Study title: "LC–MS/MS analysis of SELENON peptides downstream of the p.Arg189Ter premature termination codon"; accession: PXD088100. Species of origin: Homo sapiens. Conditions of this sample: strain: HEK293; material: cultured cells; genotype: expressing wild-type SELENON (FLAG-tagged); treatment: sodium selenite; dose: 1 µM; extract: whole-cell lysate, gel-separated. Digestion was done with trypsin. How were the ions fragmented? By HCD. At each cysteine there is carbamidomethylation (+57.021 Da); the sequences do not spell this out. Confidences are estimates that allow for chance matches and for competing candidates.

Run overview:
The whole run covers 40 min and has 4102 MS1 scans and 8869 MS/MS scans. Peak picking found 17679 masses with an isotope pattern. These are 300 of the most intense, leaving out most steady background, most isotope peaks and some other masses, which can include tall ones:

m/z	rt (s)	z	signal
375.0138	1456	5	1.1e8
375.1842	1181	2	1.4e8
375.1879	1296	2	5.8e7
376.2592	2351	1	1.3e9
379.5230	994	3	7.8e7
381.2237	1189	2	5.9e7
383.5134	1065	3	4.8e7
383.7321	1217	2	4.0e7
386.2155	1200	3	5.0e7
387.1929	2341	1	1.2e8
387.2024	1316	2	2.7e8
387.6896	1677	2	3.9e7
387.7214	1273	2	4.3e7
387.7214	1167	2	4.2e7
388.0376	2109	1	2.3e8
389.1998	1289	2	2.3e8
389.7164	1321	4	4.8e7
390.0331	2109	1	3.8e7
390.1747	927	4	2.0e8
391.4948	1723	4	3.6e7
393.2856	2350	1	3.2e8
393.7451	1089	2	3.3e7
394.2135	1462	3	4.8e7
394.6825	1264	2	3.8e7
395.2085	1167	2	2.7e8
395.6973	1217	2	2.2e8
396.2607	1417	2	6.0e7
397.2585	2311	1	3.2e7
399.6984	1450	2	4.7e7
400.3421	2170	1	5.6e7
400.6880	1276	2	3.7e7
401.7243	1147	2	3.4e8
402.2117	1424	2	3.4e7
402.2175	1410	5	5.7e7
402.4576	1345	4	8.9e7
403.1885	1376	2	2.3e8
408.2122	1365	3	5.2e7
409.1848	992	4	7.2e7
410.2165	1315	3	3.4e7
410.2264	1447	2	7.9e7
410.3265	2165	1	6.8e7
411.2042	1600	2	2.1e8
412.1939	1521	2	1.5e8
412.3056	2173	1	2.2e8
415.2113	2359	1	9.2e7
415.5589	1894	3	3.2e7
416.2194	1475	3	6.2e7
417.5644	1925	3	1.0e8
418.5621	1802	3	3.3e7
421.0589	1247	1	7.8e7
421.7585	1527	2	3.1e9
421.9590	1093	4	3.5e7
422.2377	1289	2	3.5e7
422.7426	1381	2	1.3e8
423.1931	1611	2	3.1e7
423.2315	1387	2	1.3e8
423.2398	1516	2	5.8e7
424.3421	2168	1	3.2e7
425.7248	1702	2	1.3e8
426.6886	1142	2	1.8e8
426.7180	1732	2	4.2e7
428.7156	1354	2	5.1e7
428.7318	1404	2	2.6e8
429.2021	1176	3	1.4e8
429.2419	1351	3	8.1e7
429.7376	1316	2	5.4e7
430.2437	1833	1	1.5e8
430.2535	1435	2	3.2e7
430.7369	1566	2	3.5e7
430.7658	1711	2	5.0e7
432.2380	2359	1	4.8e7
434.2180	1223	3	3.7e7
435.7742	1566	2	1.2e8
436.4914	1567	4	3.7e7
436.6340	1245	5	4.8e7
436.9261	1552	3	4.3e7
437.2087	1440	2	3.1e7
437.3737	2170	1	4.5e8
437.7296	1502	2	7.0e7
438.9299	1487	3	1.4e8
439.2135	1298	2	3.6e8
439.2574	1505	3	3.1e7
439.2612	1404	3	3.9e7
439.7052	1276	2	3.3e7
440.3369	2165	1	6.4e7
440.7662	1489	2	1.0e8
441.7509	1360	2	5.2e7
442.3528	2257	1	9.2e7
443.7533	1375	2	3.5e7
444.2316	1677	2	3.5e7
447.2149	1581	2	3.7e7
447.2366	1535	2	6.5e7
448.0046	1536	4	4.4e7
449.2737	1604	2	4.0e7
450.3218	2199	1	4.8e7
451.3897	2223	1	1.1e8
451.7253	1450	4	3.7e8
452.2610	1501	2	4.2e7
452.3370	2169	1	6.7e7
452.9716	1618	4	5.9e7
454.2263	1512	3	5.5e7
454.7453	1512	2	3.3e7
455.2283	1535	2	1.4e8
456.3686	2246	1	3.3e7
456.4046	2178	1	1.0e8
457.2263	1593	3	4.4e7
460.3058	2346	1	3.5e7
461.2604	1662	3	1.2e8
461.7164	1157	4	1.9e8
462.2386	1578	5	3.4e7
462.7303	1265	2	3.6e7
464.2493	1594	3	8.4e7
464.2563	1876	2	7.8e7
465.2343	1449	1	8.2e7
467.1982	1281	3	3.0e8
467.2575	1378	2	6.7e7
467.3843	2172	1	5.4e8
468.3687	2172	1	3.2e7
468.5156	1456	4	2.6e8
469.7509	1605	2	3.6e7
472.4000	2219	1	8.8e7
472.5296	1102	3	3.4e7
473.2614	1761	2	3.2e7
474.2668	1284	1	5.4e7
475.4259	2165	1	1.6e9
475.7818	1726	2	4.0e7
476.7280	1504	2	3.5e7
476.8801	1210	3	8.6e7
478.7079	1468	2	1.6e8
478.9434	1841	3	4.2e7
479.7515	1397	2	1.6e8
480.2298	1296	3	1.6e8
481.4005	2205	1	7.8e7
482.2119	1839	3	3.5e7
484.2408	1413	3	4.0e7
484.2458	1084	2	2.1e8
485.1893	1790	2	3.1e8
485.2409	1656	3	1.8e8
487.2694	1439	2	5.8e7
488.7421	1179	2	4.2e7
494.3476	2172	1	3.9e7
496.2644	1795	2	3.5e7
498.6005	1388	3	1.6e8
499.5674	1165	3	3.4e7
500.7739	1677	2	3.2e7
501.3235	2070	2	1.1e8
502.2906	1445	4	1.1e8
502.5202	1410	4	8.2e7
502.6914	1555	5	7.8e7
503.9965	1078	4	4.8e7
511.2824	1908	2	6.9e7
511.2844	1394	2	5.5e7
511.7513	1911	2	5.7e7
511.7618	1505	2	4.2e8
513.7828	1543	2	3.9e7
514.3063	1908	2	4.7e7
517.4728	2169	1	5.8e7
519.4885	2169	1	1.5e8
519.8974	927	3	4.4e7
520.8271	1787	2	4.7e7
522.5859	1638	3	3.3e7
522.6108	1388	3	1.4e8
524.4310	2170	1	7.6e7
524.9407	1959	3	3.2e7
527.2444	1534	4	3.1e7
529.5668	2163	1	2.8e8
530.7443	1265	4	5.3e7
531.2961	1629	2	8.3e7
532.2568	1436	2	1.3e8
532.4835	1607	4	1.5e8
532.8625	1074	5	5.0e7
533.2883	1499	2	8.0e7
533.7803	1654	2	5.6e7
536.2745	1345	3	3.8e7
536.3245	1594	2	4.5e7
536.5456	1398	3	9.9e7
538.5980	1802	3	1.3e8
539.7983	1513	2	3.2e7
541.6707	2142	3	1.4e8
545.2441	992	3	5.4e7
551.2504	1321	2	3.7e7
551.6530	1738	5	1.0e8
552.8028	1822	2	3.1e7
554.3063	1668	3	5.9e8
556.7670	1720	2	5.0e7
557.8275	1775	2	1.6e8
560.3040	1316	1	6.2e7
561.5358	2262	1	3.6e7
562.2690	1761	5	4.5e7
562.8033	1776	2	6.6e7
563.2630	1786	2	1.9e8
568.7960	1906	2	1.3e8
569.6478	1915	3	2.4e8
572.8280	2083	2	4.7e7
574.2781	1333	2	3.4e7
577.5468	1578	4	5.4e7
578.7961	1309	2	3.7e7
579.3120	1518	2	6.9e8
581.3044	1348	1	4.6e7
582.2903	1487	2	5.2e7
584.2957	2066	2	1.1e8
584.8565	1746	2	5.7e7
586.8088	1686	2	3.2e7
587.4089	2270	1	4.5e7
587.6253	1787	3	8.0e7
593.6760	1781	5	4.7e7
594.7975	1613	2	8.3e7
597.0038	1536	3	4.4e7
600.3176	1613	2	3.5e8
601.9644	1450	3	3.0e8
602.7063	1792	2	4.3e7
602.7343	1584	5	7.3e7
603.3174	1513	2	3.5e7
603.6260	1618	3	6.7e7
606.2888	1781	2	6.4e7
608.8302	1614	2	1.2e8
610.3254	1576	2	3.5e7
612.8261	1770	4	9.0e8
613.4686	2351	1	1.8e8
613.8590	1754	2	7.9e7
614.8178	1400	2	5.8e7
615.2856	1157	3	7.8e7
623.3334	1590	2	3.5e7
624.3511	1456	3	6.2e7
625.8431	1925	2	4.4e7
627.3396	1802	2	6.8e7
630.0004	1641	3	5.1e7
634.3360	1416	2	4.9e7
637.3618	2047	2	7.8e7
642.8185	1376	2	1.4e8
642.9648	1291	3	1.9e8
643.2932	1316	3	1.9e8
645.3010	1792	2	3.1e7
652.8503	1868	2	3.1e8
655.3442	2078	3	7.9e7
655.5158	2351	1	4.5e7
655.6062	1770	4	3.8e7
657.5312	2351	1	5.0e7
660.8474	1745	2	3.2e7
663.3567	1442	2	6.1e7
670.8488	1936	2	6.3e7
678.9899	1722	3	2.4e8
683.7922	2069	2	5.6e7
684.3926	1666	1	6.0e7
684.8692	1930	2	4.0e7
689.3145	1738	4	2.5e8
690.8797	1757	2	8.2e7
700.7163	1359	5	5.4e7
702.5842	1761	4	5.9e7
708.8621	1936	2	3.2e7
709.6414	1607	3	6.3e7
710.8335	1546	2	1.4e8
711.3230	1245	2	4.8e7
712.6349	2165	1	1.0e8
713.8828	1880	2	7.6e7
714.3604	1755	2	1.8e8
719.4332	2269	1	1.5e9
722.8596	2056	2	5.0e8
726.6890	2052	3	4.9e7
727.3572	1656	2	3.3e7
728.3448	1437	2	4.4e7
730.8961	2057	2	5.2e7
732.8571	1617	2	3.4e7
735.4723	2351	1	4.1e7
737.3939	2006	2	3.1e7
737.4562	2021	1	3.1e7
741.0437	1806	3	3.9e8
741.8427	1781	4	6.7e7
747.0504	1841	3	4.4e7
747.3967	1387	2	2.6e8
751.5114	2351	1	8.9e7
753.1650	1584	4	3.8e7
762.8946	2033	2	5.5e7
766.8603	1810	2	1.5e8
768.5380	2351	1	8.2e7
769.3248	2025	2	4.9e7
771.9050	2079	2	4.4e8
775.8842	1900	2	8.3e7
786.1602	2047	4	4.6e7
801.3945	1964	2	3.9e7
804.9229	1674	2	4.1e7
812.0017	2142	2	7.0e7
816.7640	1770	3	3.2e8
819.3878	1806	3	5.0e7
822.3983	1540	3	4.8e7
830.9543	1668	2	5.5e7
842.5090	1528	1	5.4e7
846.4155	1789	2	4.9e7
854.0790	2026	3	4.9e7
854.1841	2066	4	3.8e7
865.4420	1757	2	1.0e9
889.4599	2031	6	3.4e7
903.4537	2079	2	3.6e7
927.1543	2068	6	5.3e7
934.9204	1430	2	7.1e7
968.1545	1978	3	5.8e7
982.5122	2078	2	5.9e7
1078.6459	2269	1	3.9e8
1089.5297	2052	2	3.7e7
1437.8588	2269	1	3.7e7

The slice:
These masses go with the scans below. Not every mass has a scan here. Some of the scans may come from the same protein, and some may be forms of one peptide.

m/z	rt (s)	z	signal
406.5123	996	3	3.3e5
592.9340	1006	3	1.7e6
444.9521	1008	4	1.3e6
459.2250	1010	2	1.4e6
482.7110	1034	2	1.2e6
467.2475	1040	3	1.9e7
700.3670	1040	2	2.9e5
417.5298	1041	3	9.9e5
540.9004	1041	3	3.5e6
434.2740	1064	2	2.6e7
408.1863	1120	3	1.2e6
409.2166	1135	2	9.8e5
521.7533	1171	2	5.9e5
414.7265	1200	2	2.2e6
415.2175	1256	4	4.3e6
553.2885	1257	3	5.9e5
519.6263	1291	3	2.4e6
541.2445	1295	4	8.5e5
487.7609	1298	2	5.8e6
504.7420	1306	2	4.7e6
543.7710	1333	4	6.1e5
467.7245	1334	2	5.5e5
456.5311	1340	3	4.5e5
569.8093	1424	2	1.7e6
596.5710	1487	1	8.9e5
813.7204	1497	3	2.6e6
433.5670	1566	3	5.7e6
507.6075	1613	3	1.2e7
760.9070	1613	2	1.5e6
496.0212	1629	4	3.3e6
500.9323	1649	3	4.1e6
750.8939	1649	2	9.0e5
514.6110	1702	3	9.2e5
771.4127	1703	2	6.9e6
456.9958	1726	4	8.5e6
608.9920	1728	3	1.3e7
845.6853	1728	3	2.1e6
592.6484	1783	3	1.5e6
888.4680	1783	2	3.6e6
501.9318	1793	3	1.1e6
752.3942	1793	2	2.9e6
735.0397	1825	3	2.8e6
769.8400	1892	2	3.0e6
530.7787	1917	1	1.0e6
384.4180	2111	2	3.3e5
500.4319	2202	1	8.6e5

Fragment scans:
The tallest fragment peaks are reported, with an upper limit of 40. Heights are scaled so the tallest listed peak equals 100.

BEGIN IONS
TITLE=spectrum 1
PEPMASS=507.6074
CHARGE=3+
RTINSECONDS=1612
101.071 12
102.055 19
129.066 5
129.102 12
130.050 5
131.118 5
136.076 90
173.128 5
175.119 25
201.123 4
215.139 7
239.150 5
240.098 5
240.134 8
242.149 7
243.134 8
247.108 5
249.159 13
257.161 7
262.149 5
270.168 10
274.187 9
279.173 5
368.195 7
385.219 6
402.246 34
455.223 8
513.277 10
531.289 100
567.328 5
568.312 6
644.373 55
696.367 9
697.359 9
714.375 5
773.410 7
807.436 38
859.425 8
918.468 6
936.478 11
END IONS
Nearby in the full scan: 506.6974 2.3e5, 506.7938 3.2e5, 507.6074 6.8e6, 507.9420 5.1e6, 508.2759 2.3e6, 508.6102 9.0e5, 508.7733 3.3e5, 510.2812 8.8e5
Potential peptides:
- QKQSLEYLEQVR - 0.99
Peaks accounted for: a1 at 101.071 | imm. E at 102.055 | imm. Y at 136.076 | internal SL-CO at 173.128 | y1 at 175.119 | internal SL at 201.123 | internal LE-CO at 215.139 | b2-H2O at 239.150 | b2-NH3 at 240.134 | internal LE at 243.134 | b2 at 257.161 | y2 at 274.187 | b3-NH3 at 368.195 | b3 at 385.219 | y3 at 402.246 | b4-NH3 at 455.223 | y4-H2O at 513.277 | y4 at 531.289 | b5-H2O at 567.328 | b5-NH3 at 568.312 | y5 at 644.373 | b6-H2O at 696.367 | b6 at 714.375 | y6 at 807.436 | b7-H2O at 859.425 | y7-H2O at 918.468 | y7 at 936.478

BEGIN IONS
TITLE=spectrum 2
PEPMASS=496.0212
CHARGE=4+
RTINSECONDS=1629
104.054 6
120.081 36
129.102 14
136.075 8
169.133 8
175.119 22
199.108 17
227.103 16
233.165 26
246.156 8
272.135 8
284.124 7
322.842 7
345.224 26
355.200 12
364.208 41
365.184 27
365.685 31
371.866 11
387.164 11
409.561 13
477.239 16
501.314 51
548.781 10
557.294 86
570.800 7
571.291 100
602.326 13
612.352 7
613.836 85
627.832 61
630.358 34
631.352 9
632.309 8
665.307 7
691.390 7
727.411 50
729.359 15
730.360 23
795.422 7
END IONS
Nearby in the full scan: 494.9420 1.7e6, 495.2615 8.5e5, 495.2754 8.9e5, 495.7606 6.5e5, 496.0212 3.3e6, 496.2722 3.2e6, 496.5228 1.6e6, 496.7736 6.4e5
Potential peptides:
- RDDKERPPFIPEGVVAR - 0.99
Peaks accounted for: imm. F at 120.081 | y1 at 175.119 | internal PE-CO at 199.108 | internal PE at 227.103 | y2 at 246.156 | b2 at 272.135 | internal PEG at 284.124 | y3 at 345.224 | y7-H2O++ at 355.200 | y7++ at 364.208 | b3 at 387.164 | y5 at 501.314 | b9++ at 571.291 | y6-H2O at 612.352 | b10++ at 627.832 | y6 at 630.358 | y7 at 727.411

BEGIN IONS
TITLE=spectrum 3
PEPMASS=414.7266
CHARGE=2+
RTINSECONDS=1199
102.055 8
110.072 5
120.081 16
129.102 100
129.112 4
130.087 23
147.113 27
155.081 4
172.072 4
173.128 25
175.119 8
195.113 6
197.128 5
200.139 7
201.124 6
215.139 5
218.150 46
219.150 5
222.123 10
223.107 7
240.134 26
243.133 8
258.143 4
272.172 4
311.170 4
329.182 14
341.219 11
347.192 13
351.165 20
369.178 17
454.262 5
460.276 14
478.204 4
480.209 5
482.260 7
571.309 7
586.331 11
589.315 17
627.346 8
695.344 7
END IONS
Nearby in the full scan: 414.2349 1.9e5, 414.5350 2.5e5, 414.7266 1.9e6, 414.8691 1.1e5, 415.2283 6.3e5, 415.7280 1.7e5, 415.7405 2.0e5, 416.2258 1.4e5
Potential peptides:
- [Gln->pyro-Glu]-QKELEAK - 0.99
Peaks accounted for: imm. E at 102.055 | y1-H2O at 129.102 | y1-NH3 at 130.087 | y1 at 147.113 | y2-H2O at 200.139 | y2-NH3 at 201.124 | internal EL-CO at 215.139 | y2 at 218.150 | b2-H2O at 222.123 | b2-NH3 at 223.107 | b2 at 240.134 | internal EL at 243.133 | internal KE at 258.143 | y3-H2O at 329.182 | y3 at 347.192 | b3-H2O at 351.165 | b3 at 369.178 | a4 at 454.262 | y4 at 460.276 | b4 at 482.260 | y5-H2O at 571.309 | y5 at 589.315

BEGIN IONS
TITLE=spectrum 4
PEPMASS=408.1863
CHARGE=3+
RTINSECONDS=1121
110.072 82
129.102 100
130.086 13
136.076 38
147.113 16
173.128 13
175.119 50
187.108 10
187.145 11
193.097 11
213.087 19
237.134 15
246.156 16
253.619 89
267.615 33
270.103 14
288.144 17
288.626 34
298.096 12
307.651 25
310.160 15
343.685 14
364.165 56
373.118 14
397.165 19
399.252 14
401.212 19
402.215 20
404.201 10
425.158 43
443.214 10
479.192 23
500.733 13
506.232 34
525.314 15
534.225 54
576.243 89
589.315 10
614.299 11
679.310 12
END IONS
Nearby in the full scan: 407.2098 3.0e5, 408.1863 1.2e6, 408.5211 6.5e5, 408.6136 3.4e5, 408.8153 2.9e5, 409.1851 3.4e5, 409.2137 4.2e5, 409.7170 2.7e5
Potential peptides:
- HVCHIPDCGK - 0.99
Peaks accounted for: imm. H at 110.072 | y1-H2O at 129.102 | y1-NH3 at 130.086 | y1 at 147.113 | y2-NH3 at 187.108 | b2 at 237.134 | b4++ at 267.615 | y5++ at 288.626 | y3 at 364.165 | internal PDC at 373.118 | b3 at 397.165 | y4 at 479.192 | a4 at 506.232 | b4 at 534.225 | y5 at 576.243

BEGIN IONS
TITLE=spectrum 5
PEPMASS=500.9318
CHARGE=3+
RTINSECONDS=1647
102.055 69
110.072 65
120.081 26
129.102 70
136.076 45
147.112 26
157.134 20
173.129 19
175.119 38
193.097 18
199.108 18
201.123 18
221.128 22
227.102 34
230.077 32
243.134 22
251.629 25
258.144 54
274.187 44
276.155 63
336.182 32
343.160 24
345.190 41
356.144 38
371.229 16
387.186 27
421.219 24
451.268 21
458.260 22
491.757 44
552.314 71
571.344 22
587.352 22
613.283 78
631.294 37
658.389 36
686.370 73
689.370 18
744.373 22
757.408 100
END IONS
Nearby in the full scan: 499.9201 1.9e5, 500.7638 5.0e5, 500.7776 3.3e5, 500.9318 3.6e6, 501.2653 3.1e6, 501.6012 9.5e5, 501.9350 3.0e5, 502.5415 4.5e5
Potential peptides:
- KLESLDALEPEEK - 0.99
Peaks accounted for: imm. E at 102.055 | y1-H2O at 129.102 | y1 at 147.112 | internal SL-CO at 173.129 | internal EP-CO at 199.108 | internal SL at 201.123 | internal EP at 227.102 | internal LE at 243.134 | y4++ at 251.629 | y2-H2O at 258.144 | y2 at 276.155 | internal EPE at 356.144 | b3 at 371.229 | y3-H2O at 387.186 | b4 at 458.260 | b9-NH3++ at 491.757 | b5 at 571.344 | y5-H2O at 613.283 | y5 at 631.294 | b6 at 686.370 | y6 at 744.373 | b7 at 757.408

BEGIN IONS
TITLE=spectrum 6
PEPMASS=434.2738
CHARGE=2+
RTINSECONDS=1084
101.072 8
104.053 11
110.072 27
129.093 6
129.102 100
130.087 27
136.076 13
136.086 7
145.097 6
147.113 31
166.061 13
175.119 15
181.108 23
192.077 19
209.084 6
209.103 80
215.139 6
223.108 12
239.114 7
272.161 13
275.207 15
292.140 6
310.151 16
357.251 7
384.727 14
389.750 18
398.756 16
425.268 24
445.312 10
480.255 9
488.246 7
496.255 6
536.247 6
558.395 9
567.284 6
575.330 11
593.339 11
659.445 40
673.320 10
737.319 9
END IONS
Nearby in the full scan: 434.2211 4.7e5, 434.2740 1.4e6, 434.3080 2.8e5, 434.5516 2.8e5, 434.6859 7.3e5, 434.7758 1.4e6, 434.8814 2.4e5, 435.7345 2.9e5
Potential peptides: unknown

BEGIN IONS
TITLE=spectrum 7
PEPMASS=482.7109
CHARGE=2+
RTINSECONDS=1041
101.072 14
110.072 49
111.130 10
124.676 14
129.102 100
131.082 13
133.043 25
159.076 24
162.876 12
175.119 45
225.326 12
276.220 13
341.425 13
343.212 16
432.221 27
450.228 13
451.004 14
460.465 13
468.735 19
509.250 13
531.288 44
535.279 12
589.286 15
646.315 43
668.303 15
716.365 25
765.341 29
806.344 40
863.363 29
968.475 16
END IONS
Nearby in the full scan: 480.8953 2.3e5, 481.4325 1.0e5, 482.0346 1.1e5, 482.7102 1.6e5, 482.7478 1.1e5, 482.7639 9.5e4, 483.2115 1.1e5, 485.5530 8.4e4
Potential peptides:
- TGCDVQER - 0.99
Peaks accounted for: imm. Q at 101.072 | a2 at 131.082 | imm. C(cam) at 133.043 | b2 at 159.076 | y1 at 175.119 | y3 at 432.221 | y4 at 531.288 | y5 at 646.315 | y6 at 806.344 | y7 at 863.363

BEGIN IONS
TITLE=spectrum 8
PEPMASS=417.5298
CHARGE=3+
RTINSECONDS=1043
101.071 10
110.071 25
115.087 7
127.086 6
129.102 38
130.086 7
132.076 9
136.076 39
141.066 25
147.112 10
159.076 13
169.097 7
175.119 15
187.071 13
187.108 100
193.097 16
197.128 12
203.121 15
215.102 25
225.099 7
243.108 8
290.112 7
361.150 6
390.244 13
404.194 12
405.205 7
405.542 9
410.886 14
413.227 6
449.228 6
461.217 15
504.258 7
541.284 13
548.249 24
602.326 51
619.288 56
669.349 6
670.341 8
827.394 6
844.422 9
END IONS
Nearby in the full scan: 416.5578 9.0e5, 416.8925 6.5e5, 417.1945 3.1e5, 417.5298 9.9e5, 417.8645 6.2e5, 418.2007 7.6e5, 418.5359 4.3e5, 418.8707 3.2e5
Potential peptides:
- ADGYNQPDSKR - 0.99
Peaks accounted for: imm. Q at 101.071 | imm. Y at 136.076 | a2 at 159.076 | y1 at 175.119 | b2 at 187.071 | y3 at 390.244 | y5 at 602.326 | y7-NH3 at 827.394 | y7 at 844.422

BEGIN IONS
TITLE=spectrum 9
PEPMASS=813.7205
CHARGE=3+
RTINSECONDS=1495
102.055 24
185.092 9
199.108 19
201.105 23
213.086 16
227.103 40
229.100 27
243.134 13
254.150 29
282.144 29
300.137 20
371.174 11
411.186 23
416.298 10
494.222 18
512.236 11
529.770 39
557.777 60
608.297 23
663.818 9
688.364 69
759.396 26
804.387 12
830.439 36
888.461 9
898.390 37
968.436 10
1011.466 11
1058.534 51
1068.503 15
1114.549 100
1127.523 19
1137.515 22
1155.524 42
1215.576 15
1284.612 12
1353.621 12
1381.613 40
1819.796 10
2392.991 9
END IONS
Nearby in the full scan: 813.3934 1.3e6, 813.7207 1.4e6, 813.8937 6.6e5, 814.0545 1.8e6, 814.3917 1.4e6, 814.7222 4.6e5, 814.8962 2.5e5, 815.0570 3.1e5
Potential peptides:
- ARGPEEEEIGSPEPMAAPASASQK - 0.90
Peaks accounted for: imm. E at 102.055 | internal SP at 185.092 | internal PE-CO at 199.108 | internal PM-CO at 201.105 | internal PE at 227.103 | internal PM at 229.100 | internal EI at 243.134 | internal PMA at 300.137 | internal PMAA at 371.174 | internal SPEP at 411.186 | y11++ at 529.770 | y7 at 688.364 | y8 at 759.396 | y9 at 830.439 | b8 at 898.390 | b9 at 1011.466 | y11 at 1058.534 | b10 at 1068.503 | b11-H2O at 1137.515 | b11 at 1155.524 | y13 at 1284.612 | y14-H2O at 1353.621 | b13 at 1381.613

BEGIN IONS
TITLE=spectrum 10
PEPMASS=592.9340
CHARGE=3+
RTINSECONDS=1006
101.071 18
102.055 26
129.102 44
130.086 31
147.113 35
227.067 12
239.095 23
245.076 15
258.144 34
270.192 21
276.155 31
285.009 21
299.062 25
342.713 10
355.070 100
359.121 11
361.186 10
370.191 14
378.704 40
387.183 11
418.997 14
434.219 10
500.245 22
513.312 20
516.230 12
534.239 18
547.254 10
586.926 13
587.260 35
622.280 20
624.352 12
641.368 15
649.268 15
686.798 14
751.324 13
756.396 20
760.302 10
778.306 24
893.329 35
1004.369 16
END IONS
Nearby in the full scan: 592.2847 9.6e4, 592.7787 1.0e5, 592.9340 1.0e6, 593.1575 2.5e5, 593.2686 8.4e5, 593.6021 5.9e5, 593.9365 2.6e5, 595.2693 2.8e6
Potential peptides:
- RLKDQDQDEDEEEK - 0.99
Peaks accounted for: imm. Q at 101.071 | imm. E at 102.055 | y1-H2O at 129.102 | y1-NH3 at 130.086 | y1 at 147.113 | internal DE-H2O at 227.067 | internal DE at 245.076 | y2-H2O at 258.144 | b2 at 270.192 | y2 at 276.155 | internal DQD at 359.121 | b6-NH3++ at 370.191 | b6++ at 378.704 | y3-H2O at 387.183 | b7-NH3++ at 434.219 | b8++ at 500.245 | b4 at 513.312 | y4-H2O at 516.230 | y4 at 534.239 | p-H2O+++ at 586.926 | p-NH3+++ at 587.260 | b10++ at 622.280 | b5-NH3 at 624.352 | b5 at 641.368 | y5 at 649.268 | b11++ at 686.798 | b12++ at 751.324 | b6 at 756.396 | y6-H2O at 760.302 | y6 at 778.306 | y7 at 893.329 | y8-NH3 at 1004.369

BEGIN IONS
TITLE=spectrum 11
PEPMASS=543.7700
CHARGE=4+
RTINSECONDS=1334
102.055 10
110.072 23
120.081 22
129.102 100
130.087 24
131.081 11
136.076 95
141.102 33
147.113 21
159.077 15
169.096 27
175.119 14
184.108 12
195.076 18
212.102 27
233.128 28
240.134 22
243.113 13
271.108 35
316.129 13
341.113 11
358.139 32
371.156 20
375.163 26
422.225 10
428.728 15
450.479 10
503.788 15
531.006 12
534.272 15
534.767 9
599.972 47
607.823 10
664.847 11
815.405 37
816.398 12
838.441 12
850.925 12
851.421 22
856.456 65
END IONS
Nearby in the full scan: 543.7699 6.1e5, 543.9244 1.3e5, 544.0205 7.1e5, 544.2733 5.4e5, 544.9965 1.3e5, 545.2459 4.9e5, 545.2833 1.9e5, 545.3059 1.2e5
Potential peptides:
- NPYPASDVNTEKPSIHSSTK - 0.90
Peaks accounted for: imm. E at 102.055 | imm. H at 110.072 | y1-H2O at 129.102 | y1-NH3 at 130.087 | internal AS-CO at 131.081 | imm. Y at 136.076 | internal PA-CO at 141.102 | y1 at 147.113 | internal AS at 159.077 | internal PA at 169.096 | a2 at 184.108 | b2-NH3 at 195.076 | b2 at 212.102 | b3-NH3 at 358.139 | internal PASD at 371.156 | b3 at 375.163 | y4 at 422.225 | y8++ at 428.728 | y17+++ at 599.972 | y11++ at 607.823 | y12++ at 664.847 | y15++ at 815.405 | y8-H2O at 838.441 | y16++ at 850.925 | y16++ isotope at 851.421 | y8 at 856.456

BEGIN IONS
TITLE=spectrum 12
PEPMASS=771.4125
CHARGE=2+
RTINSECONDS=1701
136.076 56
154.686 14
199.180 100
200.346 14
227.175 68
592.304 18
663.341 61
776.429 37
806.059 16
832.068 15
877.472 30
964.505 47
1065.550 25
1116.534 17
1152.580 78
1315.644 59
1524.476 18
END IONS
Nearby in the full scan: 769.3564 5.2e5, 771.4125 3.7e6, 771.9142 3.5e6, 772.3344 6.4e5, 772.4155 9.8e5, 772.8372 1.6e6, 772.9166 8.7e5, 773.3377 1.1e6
Potential peptides:
- IIYFQDEGSLTKK - 0.90
Peaks accounted for: imm. Y at 136.076 | a2 at 199.180 | b2 at 227.175 | y8 at 877.472 | y10 at 1152.580 | y11 at 1315.644

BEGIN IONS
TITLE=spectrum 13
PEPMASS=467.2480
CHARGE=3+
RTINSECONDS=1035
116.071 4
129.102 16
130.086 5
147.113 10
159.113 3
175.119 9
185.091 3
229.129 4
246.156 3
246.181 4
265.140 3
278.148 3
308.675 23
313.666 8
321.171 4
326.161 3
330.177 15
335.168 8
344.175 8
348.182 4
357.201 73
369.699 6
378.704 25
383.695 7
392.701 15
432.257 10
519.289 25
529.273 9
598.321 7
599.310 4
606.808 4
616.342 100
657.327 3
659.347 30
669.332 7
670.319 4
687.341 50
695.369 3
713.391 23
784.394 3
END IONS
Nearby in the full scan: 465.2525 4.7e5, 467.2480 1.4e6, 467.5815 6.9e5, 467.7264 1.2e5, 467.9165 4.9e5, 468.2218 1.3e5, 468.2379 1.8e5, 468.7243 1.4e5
Potential peptides:
- KREDSAPPSSVAR - 0.99
Peaks accounted for: y1 at 175.119 | internal PS at 185.091 | y2-NH3 at 229.129 | y2 at 246.156 | b4++ at 265.140 | y6++ at 308.675 | b6-H2O++ at 335.168 | b6++ at 344.175 | y7++ at 357.201 | b7-H2O++ at 383.695 | b7++ at 392.701 | y4 at 432.257 | y5 at 519.289 | b4 at 529.273 | y6-NH3 at 599.310 | y6 at 616.342 | a6 at 659.347 | b6-H2O at 669.332 | b6-NH3 at 670.319 | b6 at 687.341 | y7 at 713.391 | b7 at 784.394

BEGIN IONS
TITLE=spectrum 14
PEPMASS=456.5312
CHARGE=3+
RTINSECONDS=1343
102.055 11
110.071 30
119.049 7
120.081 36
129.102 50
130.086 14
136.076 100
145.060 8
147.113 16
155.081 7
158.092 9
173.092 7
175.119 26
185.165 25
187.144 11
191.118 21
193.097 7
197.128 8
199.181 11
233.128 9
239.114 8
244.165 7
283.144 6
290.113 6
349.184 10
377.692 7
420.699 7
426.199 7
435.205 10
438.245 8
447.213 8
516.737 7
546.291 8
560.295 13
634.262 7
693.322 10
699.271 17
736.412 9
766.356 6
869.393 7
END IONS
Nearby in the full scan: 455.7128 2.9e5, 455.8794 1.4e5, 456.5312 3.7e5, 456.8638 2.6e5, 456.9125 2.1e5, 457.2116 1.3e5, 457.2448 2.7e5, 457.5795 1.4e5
Potential peptides: no confident match

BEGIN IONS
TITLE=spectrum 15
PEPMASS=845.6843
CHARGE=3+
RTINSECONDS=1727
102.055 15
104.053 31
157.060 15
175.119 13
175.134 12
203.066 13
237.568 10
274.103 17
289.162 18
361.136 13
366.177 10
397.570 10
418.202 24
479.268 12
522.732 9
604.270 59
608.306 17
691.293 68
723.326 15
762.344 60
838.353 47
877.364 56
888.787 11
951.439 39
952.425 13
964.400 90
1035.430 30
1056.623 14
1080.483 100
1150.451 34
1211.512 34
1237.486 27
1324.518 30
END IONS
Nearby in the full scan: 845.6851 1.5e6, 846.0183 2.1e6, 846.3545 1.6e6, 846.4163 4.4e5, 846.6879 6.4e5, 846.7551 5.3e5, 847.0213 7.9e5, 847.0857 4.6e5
Potential peptides:
- IHDLEDDLEMSSDASDASGEEGGR - 0.99
Peaks accounted for: imm. E at 102.055 | imm. M at 104.053 | y1 at 175.119 | internal SD at 203.066 | internal SDA at 274.103 | y3 at 289.162 | internal SSDA at 361.136 | b3 at 366.177 | y4 at 418.202 | b4 at 479.268 | y6 at 604.270 | b5 at 608.306 | y7 at 691.293 | b6 at 723.326 | y8 at 762.344 | b7 at 838.353 | y9 at 877.364 | b8 at 951.439 | y10 at 964.400 | y11 at 1035.430 | b9 at 1080.483 | y12 at 1150.451 | b10 at 1211.512 | y13 at 1237.486 | y14 at 1324.518

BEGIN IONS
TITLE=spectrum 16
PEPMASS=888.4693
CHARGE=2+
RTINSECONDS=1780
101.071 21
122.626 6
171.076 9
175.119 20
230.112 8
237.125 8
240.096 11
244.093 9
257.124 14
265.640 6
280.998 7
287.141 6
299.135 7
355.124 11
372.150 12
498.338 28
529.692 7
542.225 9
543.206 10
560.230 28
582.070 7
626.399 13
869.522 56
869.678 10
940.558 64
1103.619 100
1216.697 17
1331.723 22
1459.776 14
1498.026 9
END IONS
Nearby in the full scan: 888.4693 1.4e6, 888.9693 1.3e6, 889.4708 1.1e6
Potential peptides:
- STQQDIYAGSVQPILR - 0.99
Peaks accounted for: imm. Q at 101.071 | b2-H2O at 171.076 | y1 at 175.119 | internal TQ at 230.112 | internal QD at 244.093 | internal QQ at 257.124 | b3-H2O at 299.135 | internal QQD at 372.150 | y4 at 498.338 | b5-H2O at 542.225 | b5-NH3 at 543.206 | b5 at 560.230 | y5 at 626.399 | y8 at 869.522 | y9 at 940.558 | y10 at 1103.619 | y11 at 1216.697 | y12 at 1331.723 | y13 at 1459.776

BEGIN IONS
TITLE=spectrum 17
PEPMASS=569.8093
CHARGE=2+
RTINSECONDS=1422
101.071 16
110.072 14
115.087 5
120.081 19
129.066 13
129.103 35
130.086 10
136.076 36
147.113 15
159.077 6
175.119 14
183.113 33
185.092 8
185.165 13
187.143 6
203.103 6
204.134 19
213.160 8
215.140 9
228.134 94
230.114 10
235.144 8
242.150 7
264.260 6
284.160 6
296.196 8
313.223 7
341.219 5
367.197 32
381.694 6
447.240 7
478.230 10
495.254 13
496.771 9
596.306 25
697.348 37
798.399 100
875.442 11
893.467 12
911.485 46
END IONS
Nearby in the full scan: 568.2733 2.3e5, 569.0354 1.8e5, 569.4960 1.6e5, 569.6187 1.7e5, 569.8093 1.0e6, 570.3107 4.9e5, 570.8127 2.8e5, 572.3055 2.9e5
Potential peptides:
- GAVLTTTQYGK - 0.99
Peaks accounted for: a2 at 101.071 | b2 at 129.066 | y1-H2O at 129.103 | y1-NH3 at 130.086 | imm. Y at 136.076 | y1 at 147.113 | internal TT-H2O at 185.092 | internal VL-CO at 185.165 | internal LT-CO at 187.143 | internal TT at 203.103 | y2 at 204.134 | internal VL at 213.160 | internal LT at 215.140 | b3 at 228.134 | internal TQ at 230.114 | a4 at 313.223 | b4 at 341.219 | y3 at 367.197 | y8-H2O++ at 447.240 | y4-NH3 at 478.230 | y4 at 495.254 | y9-H2O++ at 496.771 | y5 at 596.306 | y6 at 697.348 | y7 at 798.399 | y8-H2O at 893.467 | y8 at 911.485

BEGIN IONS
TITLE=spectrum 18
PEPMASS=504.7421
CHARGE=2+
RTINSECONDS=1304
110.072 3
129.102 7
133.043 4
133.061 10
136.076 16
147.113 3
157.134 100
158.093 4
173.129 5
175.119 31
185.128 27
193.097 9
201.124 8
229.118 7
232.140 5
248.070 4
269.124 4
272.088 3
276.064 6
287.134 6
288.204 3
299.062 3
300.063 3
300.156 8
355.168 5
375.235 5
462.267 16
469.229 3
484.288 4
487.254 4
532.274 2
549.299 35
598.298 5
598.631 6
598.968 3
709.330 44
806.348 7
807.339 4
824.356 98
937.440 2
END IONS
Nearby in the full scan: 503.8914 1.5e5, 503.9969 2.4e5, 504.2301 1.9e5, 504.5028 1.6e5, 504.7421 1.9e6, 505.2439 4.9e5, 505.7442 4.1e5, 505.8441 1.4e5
Potential peptides:
- ALDCSSSIR - 0.99
Peaks accounted for: imm. C(cam) at 133.043 | a2 at 157.134 | y1-NH3 at 158.093 | internal SI-CO at 173.129 | y1 at 175.119 | b2 at 185.128 | internal SI at 201.124 | internal LD at 229.118 | internal CS at 248.070 | internal DC at 276.064 | y2 at 288.204 | b3 at 300.156 | y6++ at 355.168 | y3 at 375.235 | y4 at 462.267 | y8++ at 469.229 | y5-NH3 at 532.274 | y5 at 549.299 | y6 at 709.330 | y7-H2O at 806.348 | y7 at 824.356 | y8 at 937.440

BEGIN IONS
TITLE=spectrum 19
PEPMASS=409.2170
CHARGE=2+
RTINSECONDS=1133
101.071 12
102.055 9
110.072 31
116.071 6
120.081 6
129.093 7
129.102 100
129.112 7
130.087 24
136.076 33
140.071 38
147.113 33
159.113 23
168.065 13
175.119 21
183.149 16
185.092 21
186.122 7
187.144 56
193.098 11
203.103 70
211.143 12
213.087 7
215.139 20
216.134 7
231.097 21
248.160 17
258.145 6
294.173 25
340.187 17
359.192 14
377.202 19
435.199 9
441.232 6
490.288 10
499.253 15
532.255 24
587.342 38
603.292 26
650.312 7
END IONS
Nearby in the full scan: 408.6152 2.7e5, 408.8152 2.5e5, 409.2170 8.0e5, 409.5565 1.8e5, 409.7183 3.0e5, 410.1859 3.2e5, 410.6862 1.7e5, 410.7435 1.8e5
Potential peptides:
- TEPIETK - 0.98
Peaks accounted for: imm. E at 102.055 | y1-H2O at 129.102 | y1-NH3 at 130.087 | y1 at 147.113 | a2 at 203.103 | b2-H2O at 213.087 | b2 at 231.097 | y2 at 248.160 | y5++ at 294.173 | internal EPI at 340.187 | y3-H2O at 359.192 | y3 at 377.202 | b4 at 441.232 | y4 at 490.288 | y5 at 587.342

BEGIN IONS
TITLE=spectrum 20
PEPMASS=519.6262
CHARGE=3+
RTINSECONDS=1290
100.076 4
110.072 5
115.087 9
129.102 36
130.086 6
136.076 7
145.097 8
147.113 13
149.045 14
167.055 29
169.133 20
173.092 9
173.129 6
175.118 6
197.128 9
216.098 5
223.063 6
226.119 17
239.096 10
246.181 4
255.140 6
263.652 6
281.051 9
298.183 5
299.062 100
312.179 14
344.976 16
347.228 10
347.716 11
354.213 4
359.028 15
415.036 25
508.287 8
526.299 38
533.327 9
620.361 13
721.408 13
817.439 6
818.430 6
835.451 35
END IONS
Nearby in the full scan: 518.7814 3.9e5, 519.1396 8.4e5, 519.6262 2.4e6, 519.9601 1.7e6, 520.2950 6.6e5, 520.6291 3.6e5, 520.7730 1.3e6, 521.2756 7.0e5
Potential peptides:
- ATKPQPVNTSSVTVK - 0.99
Peaks accounted for: y1-H2O at 129.102 | y1-NH3 at 130.086 | a2 at 145.097 | y1 at 147.113 | b2 at 173.092 | y2 at 246.181 | b5-NH3++ at 255.140 | b5++ at 263.652 | b6++ at 312.179 | y3 at 347.228 | internal KPQ at 354.213 | b5-H2O at 508.287 | b5 at 526.299 | y5 at 533.327 | y6 at 620.361 | y7 at 721.408 | y8-H2O at 817.439 | y8-NH3 at 818.430 | y8 at 835.451

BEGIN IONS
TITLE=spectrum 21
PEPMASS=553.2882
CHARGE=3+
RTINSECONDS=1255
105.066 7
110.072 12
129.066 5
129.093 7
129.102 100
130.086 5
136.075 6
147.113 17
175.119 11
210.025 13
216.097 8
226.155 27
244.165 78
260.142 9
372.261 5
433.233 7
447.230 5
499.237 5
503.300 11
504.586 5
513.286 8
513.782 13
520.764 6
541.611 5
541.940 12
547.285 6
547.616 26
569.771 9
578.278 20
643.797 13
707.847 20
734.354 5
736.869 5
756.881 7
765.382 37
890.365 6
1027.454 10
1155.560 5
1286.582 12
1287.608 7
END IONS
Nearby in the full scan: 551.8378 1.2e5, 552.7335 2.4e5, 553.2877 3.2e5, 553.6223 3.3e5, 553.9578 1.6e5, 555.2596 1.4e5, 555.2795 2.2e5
Potential peptides:
- KGEADRHVFDMKPK - 0.99
Peaks accounted for: imm. H at 110.072 | y1-H2O at 129.102 | y1-NH3 at 130.086 | y1 at 147.113 | y2-H2O at 226.155 | y2 at 244.165 | internal MK at 260.142 | y3 at 372.261 | b8++ at 447.230 | y4 at 503.300 | b9++ at 520.764 | p-H2O+++ at 547.285 | p-NH3+++ at 547.616 | b10-NH3++ at 569.771 | b10++ at 578.278 | b11++ at 643.797 | b12++ at 707.847 | y12++ at 736.869 | y13-NH3++ at 756.881 | y6 at 765.382 | b10 at 1155.560 | b11 at 1286.582

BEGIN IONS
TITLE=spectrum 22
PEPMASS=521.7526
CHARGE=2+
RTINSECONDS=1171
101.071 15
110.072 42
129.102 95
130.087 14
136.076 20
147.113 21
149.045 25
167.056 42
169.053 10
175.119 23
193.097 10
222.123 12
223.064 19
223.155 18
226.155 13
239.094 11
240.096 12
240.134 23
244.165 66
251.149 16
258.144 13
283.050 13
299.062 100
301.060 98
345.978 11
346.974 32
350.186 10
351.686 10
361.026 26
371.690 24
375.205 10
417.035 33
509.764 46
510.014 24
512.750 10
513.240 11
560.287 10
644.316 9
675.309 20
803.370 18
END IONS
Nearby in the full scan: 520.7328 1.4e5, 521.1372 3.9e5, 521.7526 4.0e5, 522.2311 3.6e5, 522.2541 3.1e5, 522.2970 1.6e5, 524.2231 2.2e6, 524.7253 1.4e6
Potential peptides:
- [Gln->pyro-Glu]-QKQDANMPK - 0.99
Peaks accounted for: imm. Q at 101.071 | y1-H2O at 129.102 | y1-NH3 at 130.087 | y1 at 147.113 | b2-H2O at 222.123 | y2-H2O at 226.155 | b2 at 240.134 | y2 at 244.165 | b3-H2O at 350.186 | y3 at 375.205 | p-H2O++ at 512.750 | p-NH3++ at 513.240 | y5 at 560.287 | y6 at 675.309 | y7 at 803.370

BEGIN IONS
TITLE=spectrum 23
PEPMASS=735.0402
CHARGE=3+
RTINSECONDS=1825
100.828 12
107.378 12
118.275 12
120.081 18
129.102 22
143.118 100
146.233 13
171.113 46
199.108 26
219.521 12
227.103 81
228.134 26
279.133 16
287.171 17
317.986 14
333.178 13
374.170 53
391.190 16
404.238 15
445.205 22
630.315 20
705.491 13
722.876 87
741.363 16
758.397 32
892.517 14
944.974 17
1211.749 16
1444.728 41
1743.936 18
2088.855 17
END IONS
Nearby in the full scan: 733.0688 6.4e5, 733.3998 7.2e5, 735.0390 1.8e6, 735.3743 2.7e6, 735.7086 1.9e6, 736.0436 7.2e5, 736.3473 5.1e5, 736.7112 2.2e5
Potential peptides: unknown

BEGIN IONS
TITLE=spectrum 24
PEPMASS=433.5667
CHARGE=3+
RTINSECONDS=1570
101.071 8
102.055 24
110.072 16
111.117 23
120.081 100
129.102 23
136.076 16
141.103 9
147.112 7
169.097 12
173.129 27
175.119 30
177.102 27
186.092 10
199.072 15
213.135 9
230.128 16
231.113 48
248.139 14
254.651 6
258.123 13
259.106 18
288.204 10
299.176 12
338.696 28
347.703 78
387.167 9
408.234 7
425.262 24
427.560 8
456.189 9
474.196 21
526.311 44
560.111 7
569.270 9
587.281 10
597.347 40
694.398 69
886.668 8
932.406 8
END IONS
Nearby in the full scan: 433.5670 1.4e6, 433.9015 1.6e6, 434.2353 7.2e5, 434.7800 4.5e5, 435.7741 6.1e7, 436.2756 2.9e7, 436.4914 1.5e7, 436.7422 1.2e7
Potential peptides:
- QFESLPATHIR - 0.99
Peaks accounted for: a1 at 101.071 | imm. E at 102.055 | imm. H at 110.072 | imm. F at 120.081 | internal PA-CO at 141.103 | internal PA at 169.097 | y1 at 175.119 | y3++ at 213.135 | a2 at 248.139 | y4-H2O++ at 254.651 | b2-H2O at 258.123 | b2-NH3 at 259.106 | y2 at 288.204 | y5++ at 299.176 | y6-H2O++ at 338.696 | y6++ at 347.703 | b3-H2O at 387.167 | y3-NH3 at 408.234 | y3 at 425.262 | p-H2O+++ at 427.560 | b4-H2O at 474.196 | y4 at 526.311 | b5-H2O at 587.281 | y5 at 597.347 | y6 at 694.398

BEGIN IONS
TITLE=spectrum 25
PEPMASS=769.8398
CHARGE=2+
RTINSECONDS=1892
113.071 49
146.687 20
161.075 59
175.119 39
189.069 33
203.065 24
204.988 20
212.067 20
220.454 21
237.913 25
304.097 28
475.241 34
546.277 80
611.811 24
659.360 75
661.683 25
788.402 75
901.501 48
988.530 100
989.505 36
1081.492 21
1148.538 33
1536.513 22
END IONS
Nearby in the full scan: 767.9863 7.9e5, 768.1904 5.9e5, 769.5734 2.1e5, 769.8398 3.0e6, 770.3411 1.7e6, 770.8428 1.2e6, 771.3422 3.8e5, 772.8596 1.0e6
Potential peptides:
- GMDSCSLEIANWR - 0.99
Peaks accounted for: a2 at 161.075 | y1 at 175.119 | b2 at 189.069 | internal DS at 203.065 | b3 at 304.097 | y3 at 475.241 | y4 at 546.277 | y5 at 659.360 | y6 at 788.402 | y7 at 901.501 | y8 at 988.530 | y9 at 1148.538

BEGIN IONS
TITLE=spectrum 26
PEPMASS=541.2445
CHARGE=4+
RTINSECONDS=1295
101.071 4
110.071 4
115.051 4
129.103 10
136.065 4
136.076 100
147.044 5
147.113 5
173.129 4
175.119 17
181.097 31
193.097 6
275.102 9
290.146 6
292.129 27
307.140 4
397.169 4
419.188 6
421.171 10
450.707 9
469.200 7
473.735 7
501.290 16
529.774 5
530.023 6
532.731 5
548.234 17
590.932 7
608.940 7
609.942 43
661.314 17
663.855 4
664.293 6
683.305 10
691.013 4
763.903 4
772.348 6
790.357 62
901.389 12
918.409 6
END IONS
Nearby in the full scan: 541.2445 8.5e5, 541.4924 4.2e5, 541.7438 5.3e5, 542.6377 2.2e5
Potential peptides: unassigned

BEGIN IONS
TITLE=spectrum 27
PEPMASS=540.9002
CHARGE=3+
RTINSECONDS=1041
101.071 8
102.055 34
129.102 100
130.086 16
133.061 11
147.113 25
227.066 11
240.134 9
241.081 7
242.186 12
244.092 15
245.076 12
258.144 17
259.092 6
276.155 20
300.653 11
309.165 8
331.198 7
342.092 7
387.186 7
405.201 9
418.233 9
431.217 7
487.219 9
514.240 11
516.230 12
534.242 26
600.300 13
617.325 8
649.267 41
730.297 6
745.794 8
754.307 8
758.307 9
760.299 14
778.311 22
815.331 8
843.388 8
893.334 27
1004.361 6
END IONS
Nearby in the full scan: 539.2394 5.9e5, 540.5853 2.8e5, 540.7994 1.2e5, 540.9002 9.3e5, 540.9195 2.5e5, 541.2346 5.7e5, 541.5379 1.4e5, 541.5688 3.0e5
Compared with scan 10, the neutral mass is about 156.10 Da lighter. Recurring here: scan 10's y1, y2, y4, y5, y6 and y7. Shifted by that mass, divided by the ion's charge: scan 10's b6 to 600.300 (b5 here), b6++ to 300.653 (b5++ here).
Potential peptides:
- LKDQDQDEDEEEK - 0.99
Peaks accounted for: imm. Q at 101.071 | imm. E at 102.055 | y1-H2O at 129.102 | y1-NH3 at 130.086 | y1 at 147.113 | internal DE-H2O at 227.066 | internal EE-H2O at 241.081 | b2 at 242.186 | internal DQ at 244.092 | internal DE at 245.076 | y2-H2O at 258.144 | internal EE at 259.092 | y2 at 276.155 | b5++ at 300.653 | y3-H2O at 387.186 | y3 at 405.201 | y4-H2O at 516.230 | y4 at 534.242 | b5 at 600.300 | y5 at 649.267 | y12-NH3++ at 745.794 | y12++ at 754.307 | y6-H2O at 760.299 | y6 at 778.311 | b7 at 843.388 | y7 at 893.334 | y8-NH3 at 1004.361

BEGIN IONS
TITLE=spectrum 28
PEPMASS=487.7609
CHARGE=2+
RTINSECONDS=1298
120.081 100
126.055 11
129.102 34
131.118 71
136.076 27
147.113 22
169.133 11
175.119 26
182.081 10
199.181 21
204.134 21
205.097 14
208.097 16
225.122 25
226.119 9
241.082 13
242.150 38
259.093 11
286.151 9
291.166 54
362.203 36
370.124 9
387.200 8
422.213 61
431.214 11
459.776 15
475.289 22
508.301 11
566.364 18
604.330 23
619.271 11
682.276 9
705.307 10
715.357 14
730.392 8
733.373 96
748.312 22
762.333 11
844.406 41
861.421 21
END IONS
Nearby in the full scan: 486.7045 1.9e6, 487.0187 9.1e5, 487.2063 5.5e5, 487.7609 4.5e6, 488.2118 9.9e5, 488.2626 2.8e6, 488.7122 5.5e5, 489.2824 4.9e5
Potential peptides:
- LQEELASGK - 0.99
Peaks accounted for: y1-H2O at 129.102 | y1 at 147.113 | y2 at 204.134 | b2-NH3 at 225.122 | internal EE-H2O at 241.082 | b2 at 242.150 | internal EE at 259.093 | y3 at 291.166 | y4 at 362.203 | y8-H2O++ at 422.213 | y8++ at 431.214 | y5 at 475.289 | y6 at 604.330 | y7-H2O at 715.357 | y7 at 733.373 | y8-NH3 at 844.406

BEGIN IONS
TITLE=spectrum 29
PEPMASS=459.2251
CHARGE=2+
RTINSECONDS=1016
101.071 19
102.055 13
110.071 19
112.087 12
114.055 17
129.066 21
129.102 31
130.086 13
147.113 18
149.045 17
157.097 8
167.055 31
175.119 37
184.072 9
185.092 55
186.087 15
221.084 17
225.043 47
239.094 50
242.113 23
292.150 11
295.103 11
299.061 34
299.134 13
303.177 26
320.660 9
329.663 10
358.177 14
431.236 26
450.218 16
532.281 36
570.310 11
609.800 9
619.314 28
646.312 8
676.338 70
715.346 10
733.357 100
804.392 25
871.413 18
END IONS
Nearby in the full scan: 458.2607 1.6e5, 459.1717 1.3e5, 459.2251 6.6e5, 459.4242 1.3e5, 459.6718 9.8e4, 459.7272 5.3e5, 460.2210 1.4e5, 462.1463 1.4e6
Potential peptides:
- [Acetyl]-AAGGSTQQR - 0.99
Peaks accounted for: imm. Q at 101.071 | imm. R-NH3 at 112.087 | b1 at 114.055 | internal AG at 129.066 | a2 at 157.097 | y1 at 175.119 | b2 at 185.092 | internal AGG at 186.087 | b3 at 242.113 | b4 at 299.134 | y2 at 303.177 | y6-H2O++ at 329.663 | y7-H2O++ at 358.177 | y3 at 431.236 | p-H2O++ at 450.218 | y4 at 532.281 | y5 at 619.314 | y6 at 676.338 | y7-H2O at 715.346 | y7 at 733.357 | y8 at 804.392

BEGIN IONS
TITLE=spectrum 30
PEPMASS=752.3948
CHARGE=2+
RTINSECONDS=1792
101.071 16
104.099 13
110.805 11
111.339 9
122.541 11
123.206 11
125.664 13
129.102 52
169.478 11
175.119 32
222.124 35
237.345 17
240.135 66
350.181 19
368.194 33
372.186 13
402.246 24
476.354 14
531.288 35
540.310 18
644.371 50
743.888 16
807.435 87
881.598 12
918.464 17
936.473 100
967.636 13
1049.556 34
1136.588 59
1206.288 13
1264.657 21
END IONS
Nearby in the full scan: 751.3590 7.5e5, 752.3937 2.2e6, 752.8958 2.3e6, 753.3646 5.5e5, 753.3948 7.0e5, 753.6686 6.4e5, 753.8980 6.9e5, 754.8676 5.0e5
Relative to scan 1, this peptide measures about 17.03 Da lighter. The peaks in common include scan 1's y1, y3, y4, y5, y6 and y7. Shifted by that mass: that scan's b2 to 240.135, b3 to 368.194.
Potential peptides:
- [Gln->pyro-Glu]-QKQSLEYLEQVR - 0.99
Peaks accounted for: imm. Q at 101.071 | y1 at 175.119 | b2-H2O at 222.124 | b2 at 240.135 | b3-H2O at 350.181 | b3 at 368.194 | y3 at 402.246 | y4 at 531.288 | y5 at 644.371 | p-NH3++ at 743.888 | y6 at 807.435 | y7-H2O at 918.464 | y7 at 936.473 | y8 at 1049.556 | y9 at 1136.588 | y10 at 1264.657

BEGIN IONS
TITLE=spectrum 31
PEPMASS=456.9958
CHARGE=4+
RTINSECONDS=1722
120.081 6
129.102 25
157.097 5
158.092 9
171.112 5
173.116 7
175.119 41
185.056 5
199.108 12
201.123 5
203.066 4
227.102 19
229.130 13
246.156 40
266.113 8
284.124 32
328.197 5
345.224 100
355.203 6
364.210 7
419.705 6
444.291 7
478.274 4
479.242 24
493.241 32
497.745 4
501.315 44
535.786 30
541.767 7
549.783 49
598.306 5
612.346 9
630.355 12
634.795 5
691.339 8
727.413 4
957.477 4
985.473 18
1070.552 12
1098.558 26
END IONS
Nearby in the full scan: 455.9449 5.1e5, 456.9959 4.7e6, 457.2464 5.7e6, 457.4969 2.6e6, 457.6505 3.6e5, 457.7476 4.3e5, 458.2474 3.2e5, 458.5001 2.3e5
Compared with scan 2, this peptide measures about 156.10 Da lighter. Shared peaks include that scan's y1, y2, y3, y5, y6, y7 and y7++. Shifted by that mass, divided by the ion's charge: scan 2's b9++ to 493.241 (b8++ here), b10++ to 549.783 (b9++ here).
Potential peptides:
- DDKERPPFIPEGVVAR - 0.99
Peaks accounted for: imm. F at 120.081 | internal GV-CO at 129.102 | internal GV at 157.097 | y1-NH3 at 158.092 | internal VA at 171.112 | y3++ at 173.116 | y1 at 175.119 | internal PE-CO at 199.108 | a2 at 203.066 | internal PE at 227.102 | y2-NH3 at 229.130 | y2 at 246.156 | internal PEG-H2O at 266.113 | internal PEG at 284.124 | y3-NH3 at 328.197 | y3 at 345.224 | y7-H2O++ at 355.203 | y7++ at 364.210 | b7++ at 419.705 | y4 at 444.291 | b8++ at 493.241 | y5 at 501.315 | b9++ at 549.783 | b10++ at 598.306 | y6-H2O at 612.346 | y6 at 630.355 | b12++ at 691.339 | y7 at 727.413 | a8 at 957.477 | b8 at 985.473 | b9 at 1098.558

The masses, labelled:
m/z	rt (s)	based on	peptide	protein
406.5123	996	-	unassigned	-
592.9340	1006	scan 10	RLKDQDQDEDEEEK	GTF2F1
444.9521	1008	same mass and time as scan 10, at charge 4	RLKDQDQDEDEEEK	GTF2F1
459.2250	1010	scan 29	[Acetyl]-AAGGSTQQR	KIF22
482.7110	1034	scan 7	TGCDVQER	AFG2B
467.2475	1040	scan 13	KREDSAPPSSVAR	GTPBP4
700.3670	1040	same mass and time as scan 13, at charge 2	KREDSAPPSSVAR	GTPBP4
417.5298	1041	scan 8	ADGYNQPDSKR	HNRNPR (or a close relative)
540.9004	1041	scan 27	LKDQDQDEDEEEK	GTF2F1
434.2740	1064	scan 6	unassigned	-
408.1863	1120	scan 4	HVCHIPDCGK	SP2
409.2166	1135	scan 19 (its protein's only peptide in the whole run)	TEPIETK	RSF1 (rests on one peptide)
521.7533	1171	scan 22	[Gln->pyro-Glu]-QKQDANMPK	CKAP2
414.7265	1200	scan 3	[Gln->pyro-Glu]-QKELEAK	KIF22
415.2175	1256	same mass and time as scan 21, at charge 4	KGEADRHVFDMKPK	GTPBP4
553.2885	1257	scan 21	KGEADRHVFDMKPK	GTPBP4
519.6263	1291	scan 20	ATKPQPVNTSSVTVK	CKAP2
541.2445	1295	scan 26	unassigned	-
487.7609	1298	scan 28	LQEELASGK	SLU7
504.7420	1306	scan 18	ALDCSSSIR	MTA2
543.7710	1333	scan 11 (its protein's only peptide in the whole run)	NPYPASDVNTEKPSIHSSTK	SCMH1 (rests on one peptide)
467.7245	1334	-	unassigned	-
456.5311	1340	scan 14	unassigned	-
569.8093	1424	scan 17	GAVLTTTQYGK	NUFIP1
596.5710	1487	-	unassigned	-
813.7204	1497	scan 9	ARGPEEEEIGSPEPMAAPASASQK	KIF22
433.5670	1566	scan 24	QFESLPATHIR	MTA2
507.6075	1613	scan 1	QKQSLEYLEQVR	GTPBP4
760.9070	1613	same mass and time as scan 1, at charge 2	QKQSLEYLEQVR	GTPBP4
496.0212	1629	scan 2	RDDKERPPFIPEGVVAR	GTPBP4
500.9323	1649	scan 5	KLESLDALEPEEK	KIF22
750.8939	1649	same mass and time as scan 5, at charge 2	KLESLDALEPEEK	KIF22
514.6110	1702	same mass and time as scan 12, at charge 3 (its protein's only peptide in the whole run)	IIYFQDEGSLTKK	SPON1 (rests on one peptide)
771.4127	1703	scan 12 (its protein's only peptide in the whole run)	IIYFQDEGSLTKK	SPON1 (rests on one peptide)
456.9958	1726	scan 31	DDKERPPFIPEGVVAR	GTPBP4
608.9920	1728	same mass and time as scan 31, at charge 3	DDKERPPFIPEGVVAR	GTPBP4
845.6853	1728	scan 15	IHDLEDDLEMSSDASDASGEEGGR	GTF2F1
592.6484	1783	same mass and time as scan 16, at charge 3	STQQDIYAGSVQPILR	KIF22
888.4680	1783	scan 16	STQQDIYAGSVQPILR	KIF22
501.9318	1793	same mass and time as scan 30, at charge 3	[Gln->pyro-Glu]-QKQSLEYLEQVR	GTPBP4
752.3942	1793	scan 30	[Gln->pyro-Glu]-QKQSLEYLEQVR	GTPBP4
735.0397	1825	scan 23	unassigned	-
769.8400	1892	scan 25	GMDSCSLEIANWR	KIF22
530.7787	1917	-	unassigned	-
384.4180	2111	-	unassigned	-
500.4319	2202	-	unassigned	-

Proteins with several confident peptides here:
- Scans 1, 2, 13, 21, 30 and 31: 5 peptides of GTP-binding protein 4 (GTPBP4, Q9BZE4). These scans cover residues 144-155, 368-384, 554-566 and 606-619 of its 634 residues.
- Scans 3, 5, 9, 16, 25 and 29: 6 peptides of Kinesin-like protein KIF22 (KIF22, Q14807). These scans cover residues 2-10, 68-80, 98-113, 402-425, 489-495 and 559-571 of its 665 residues.
- Scans 10, 15 and 27: 3 peptides of General transcription factor IIF subunit 1 (GTF2F1, P35269). These scans cover residues 181-194 and 207-230 of its 517 residues.
- Scans 18 and 24: 2 peptides of Metastasis-associated protein MTA2 (MTA2, O94776). These scans cover residues 93-103 and 206-214 of its 668 residues.
- Scans 20 and 22: 2 peptides of Cytoskeleton-associated protein 2 (CKAP2, Q8WWK9). These scans cover residues 164-172 and 215-229 of its 683 residues.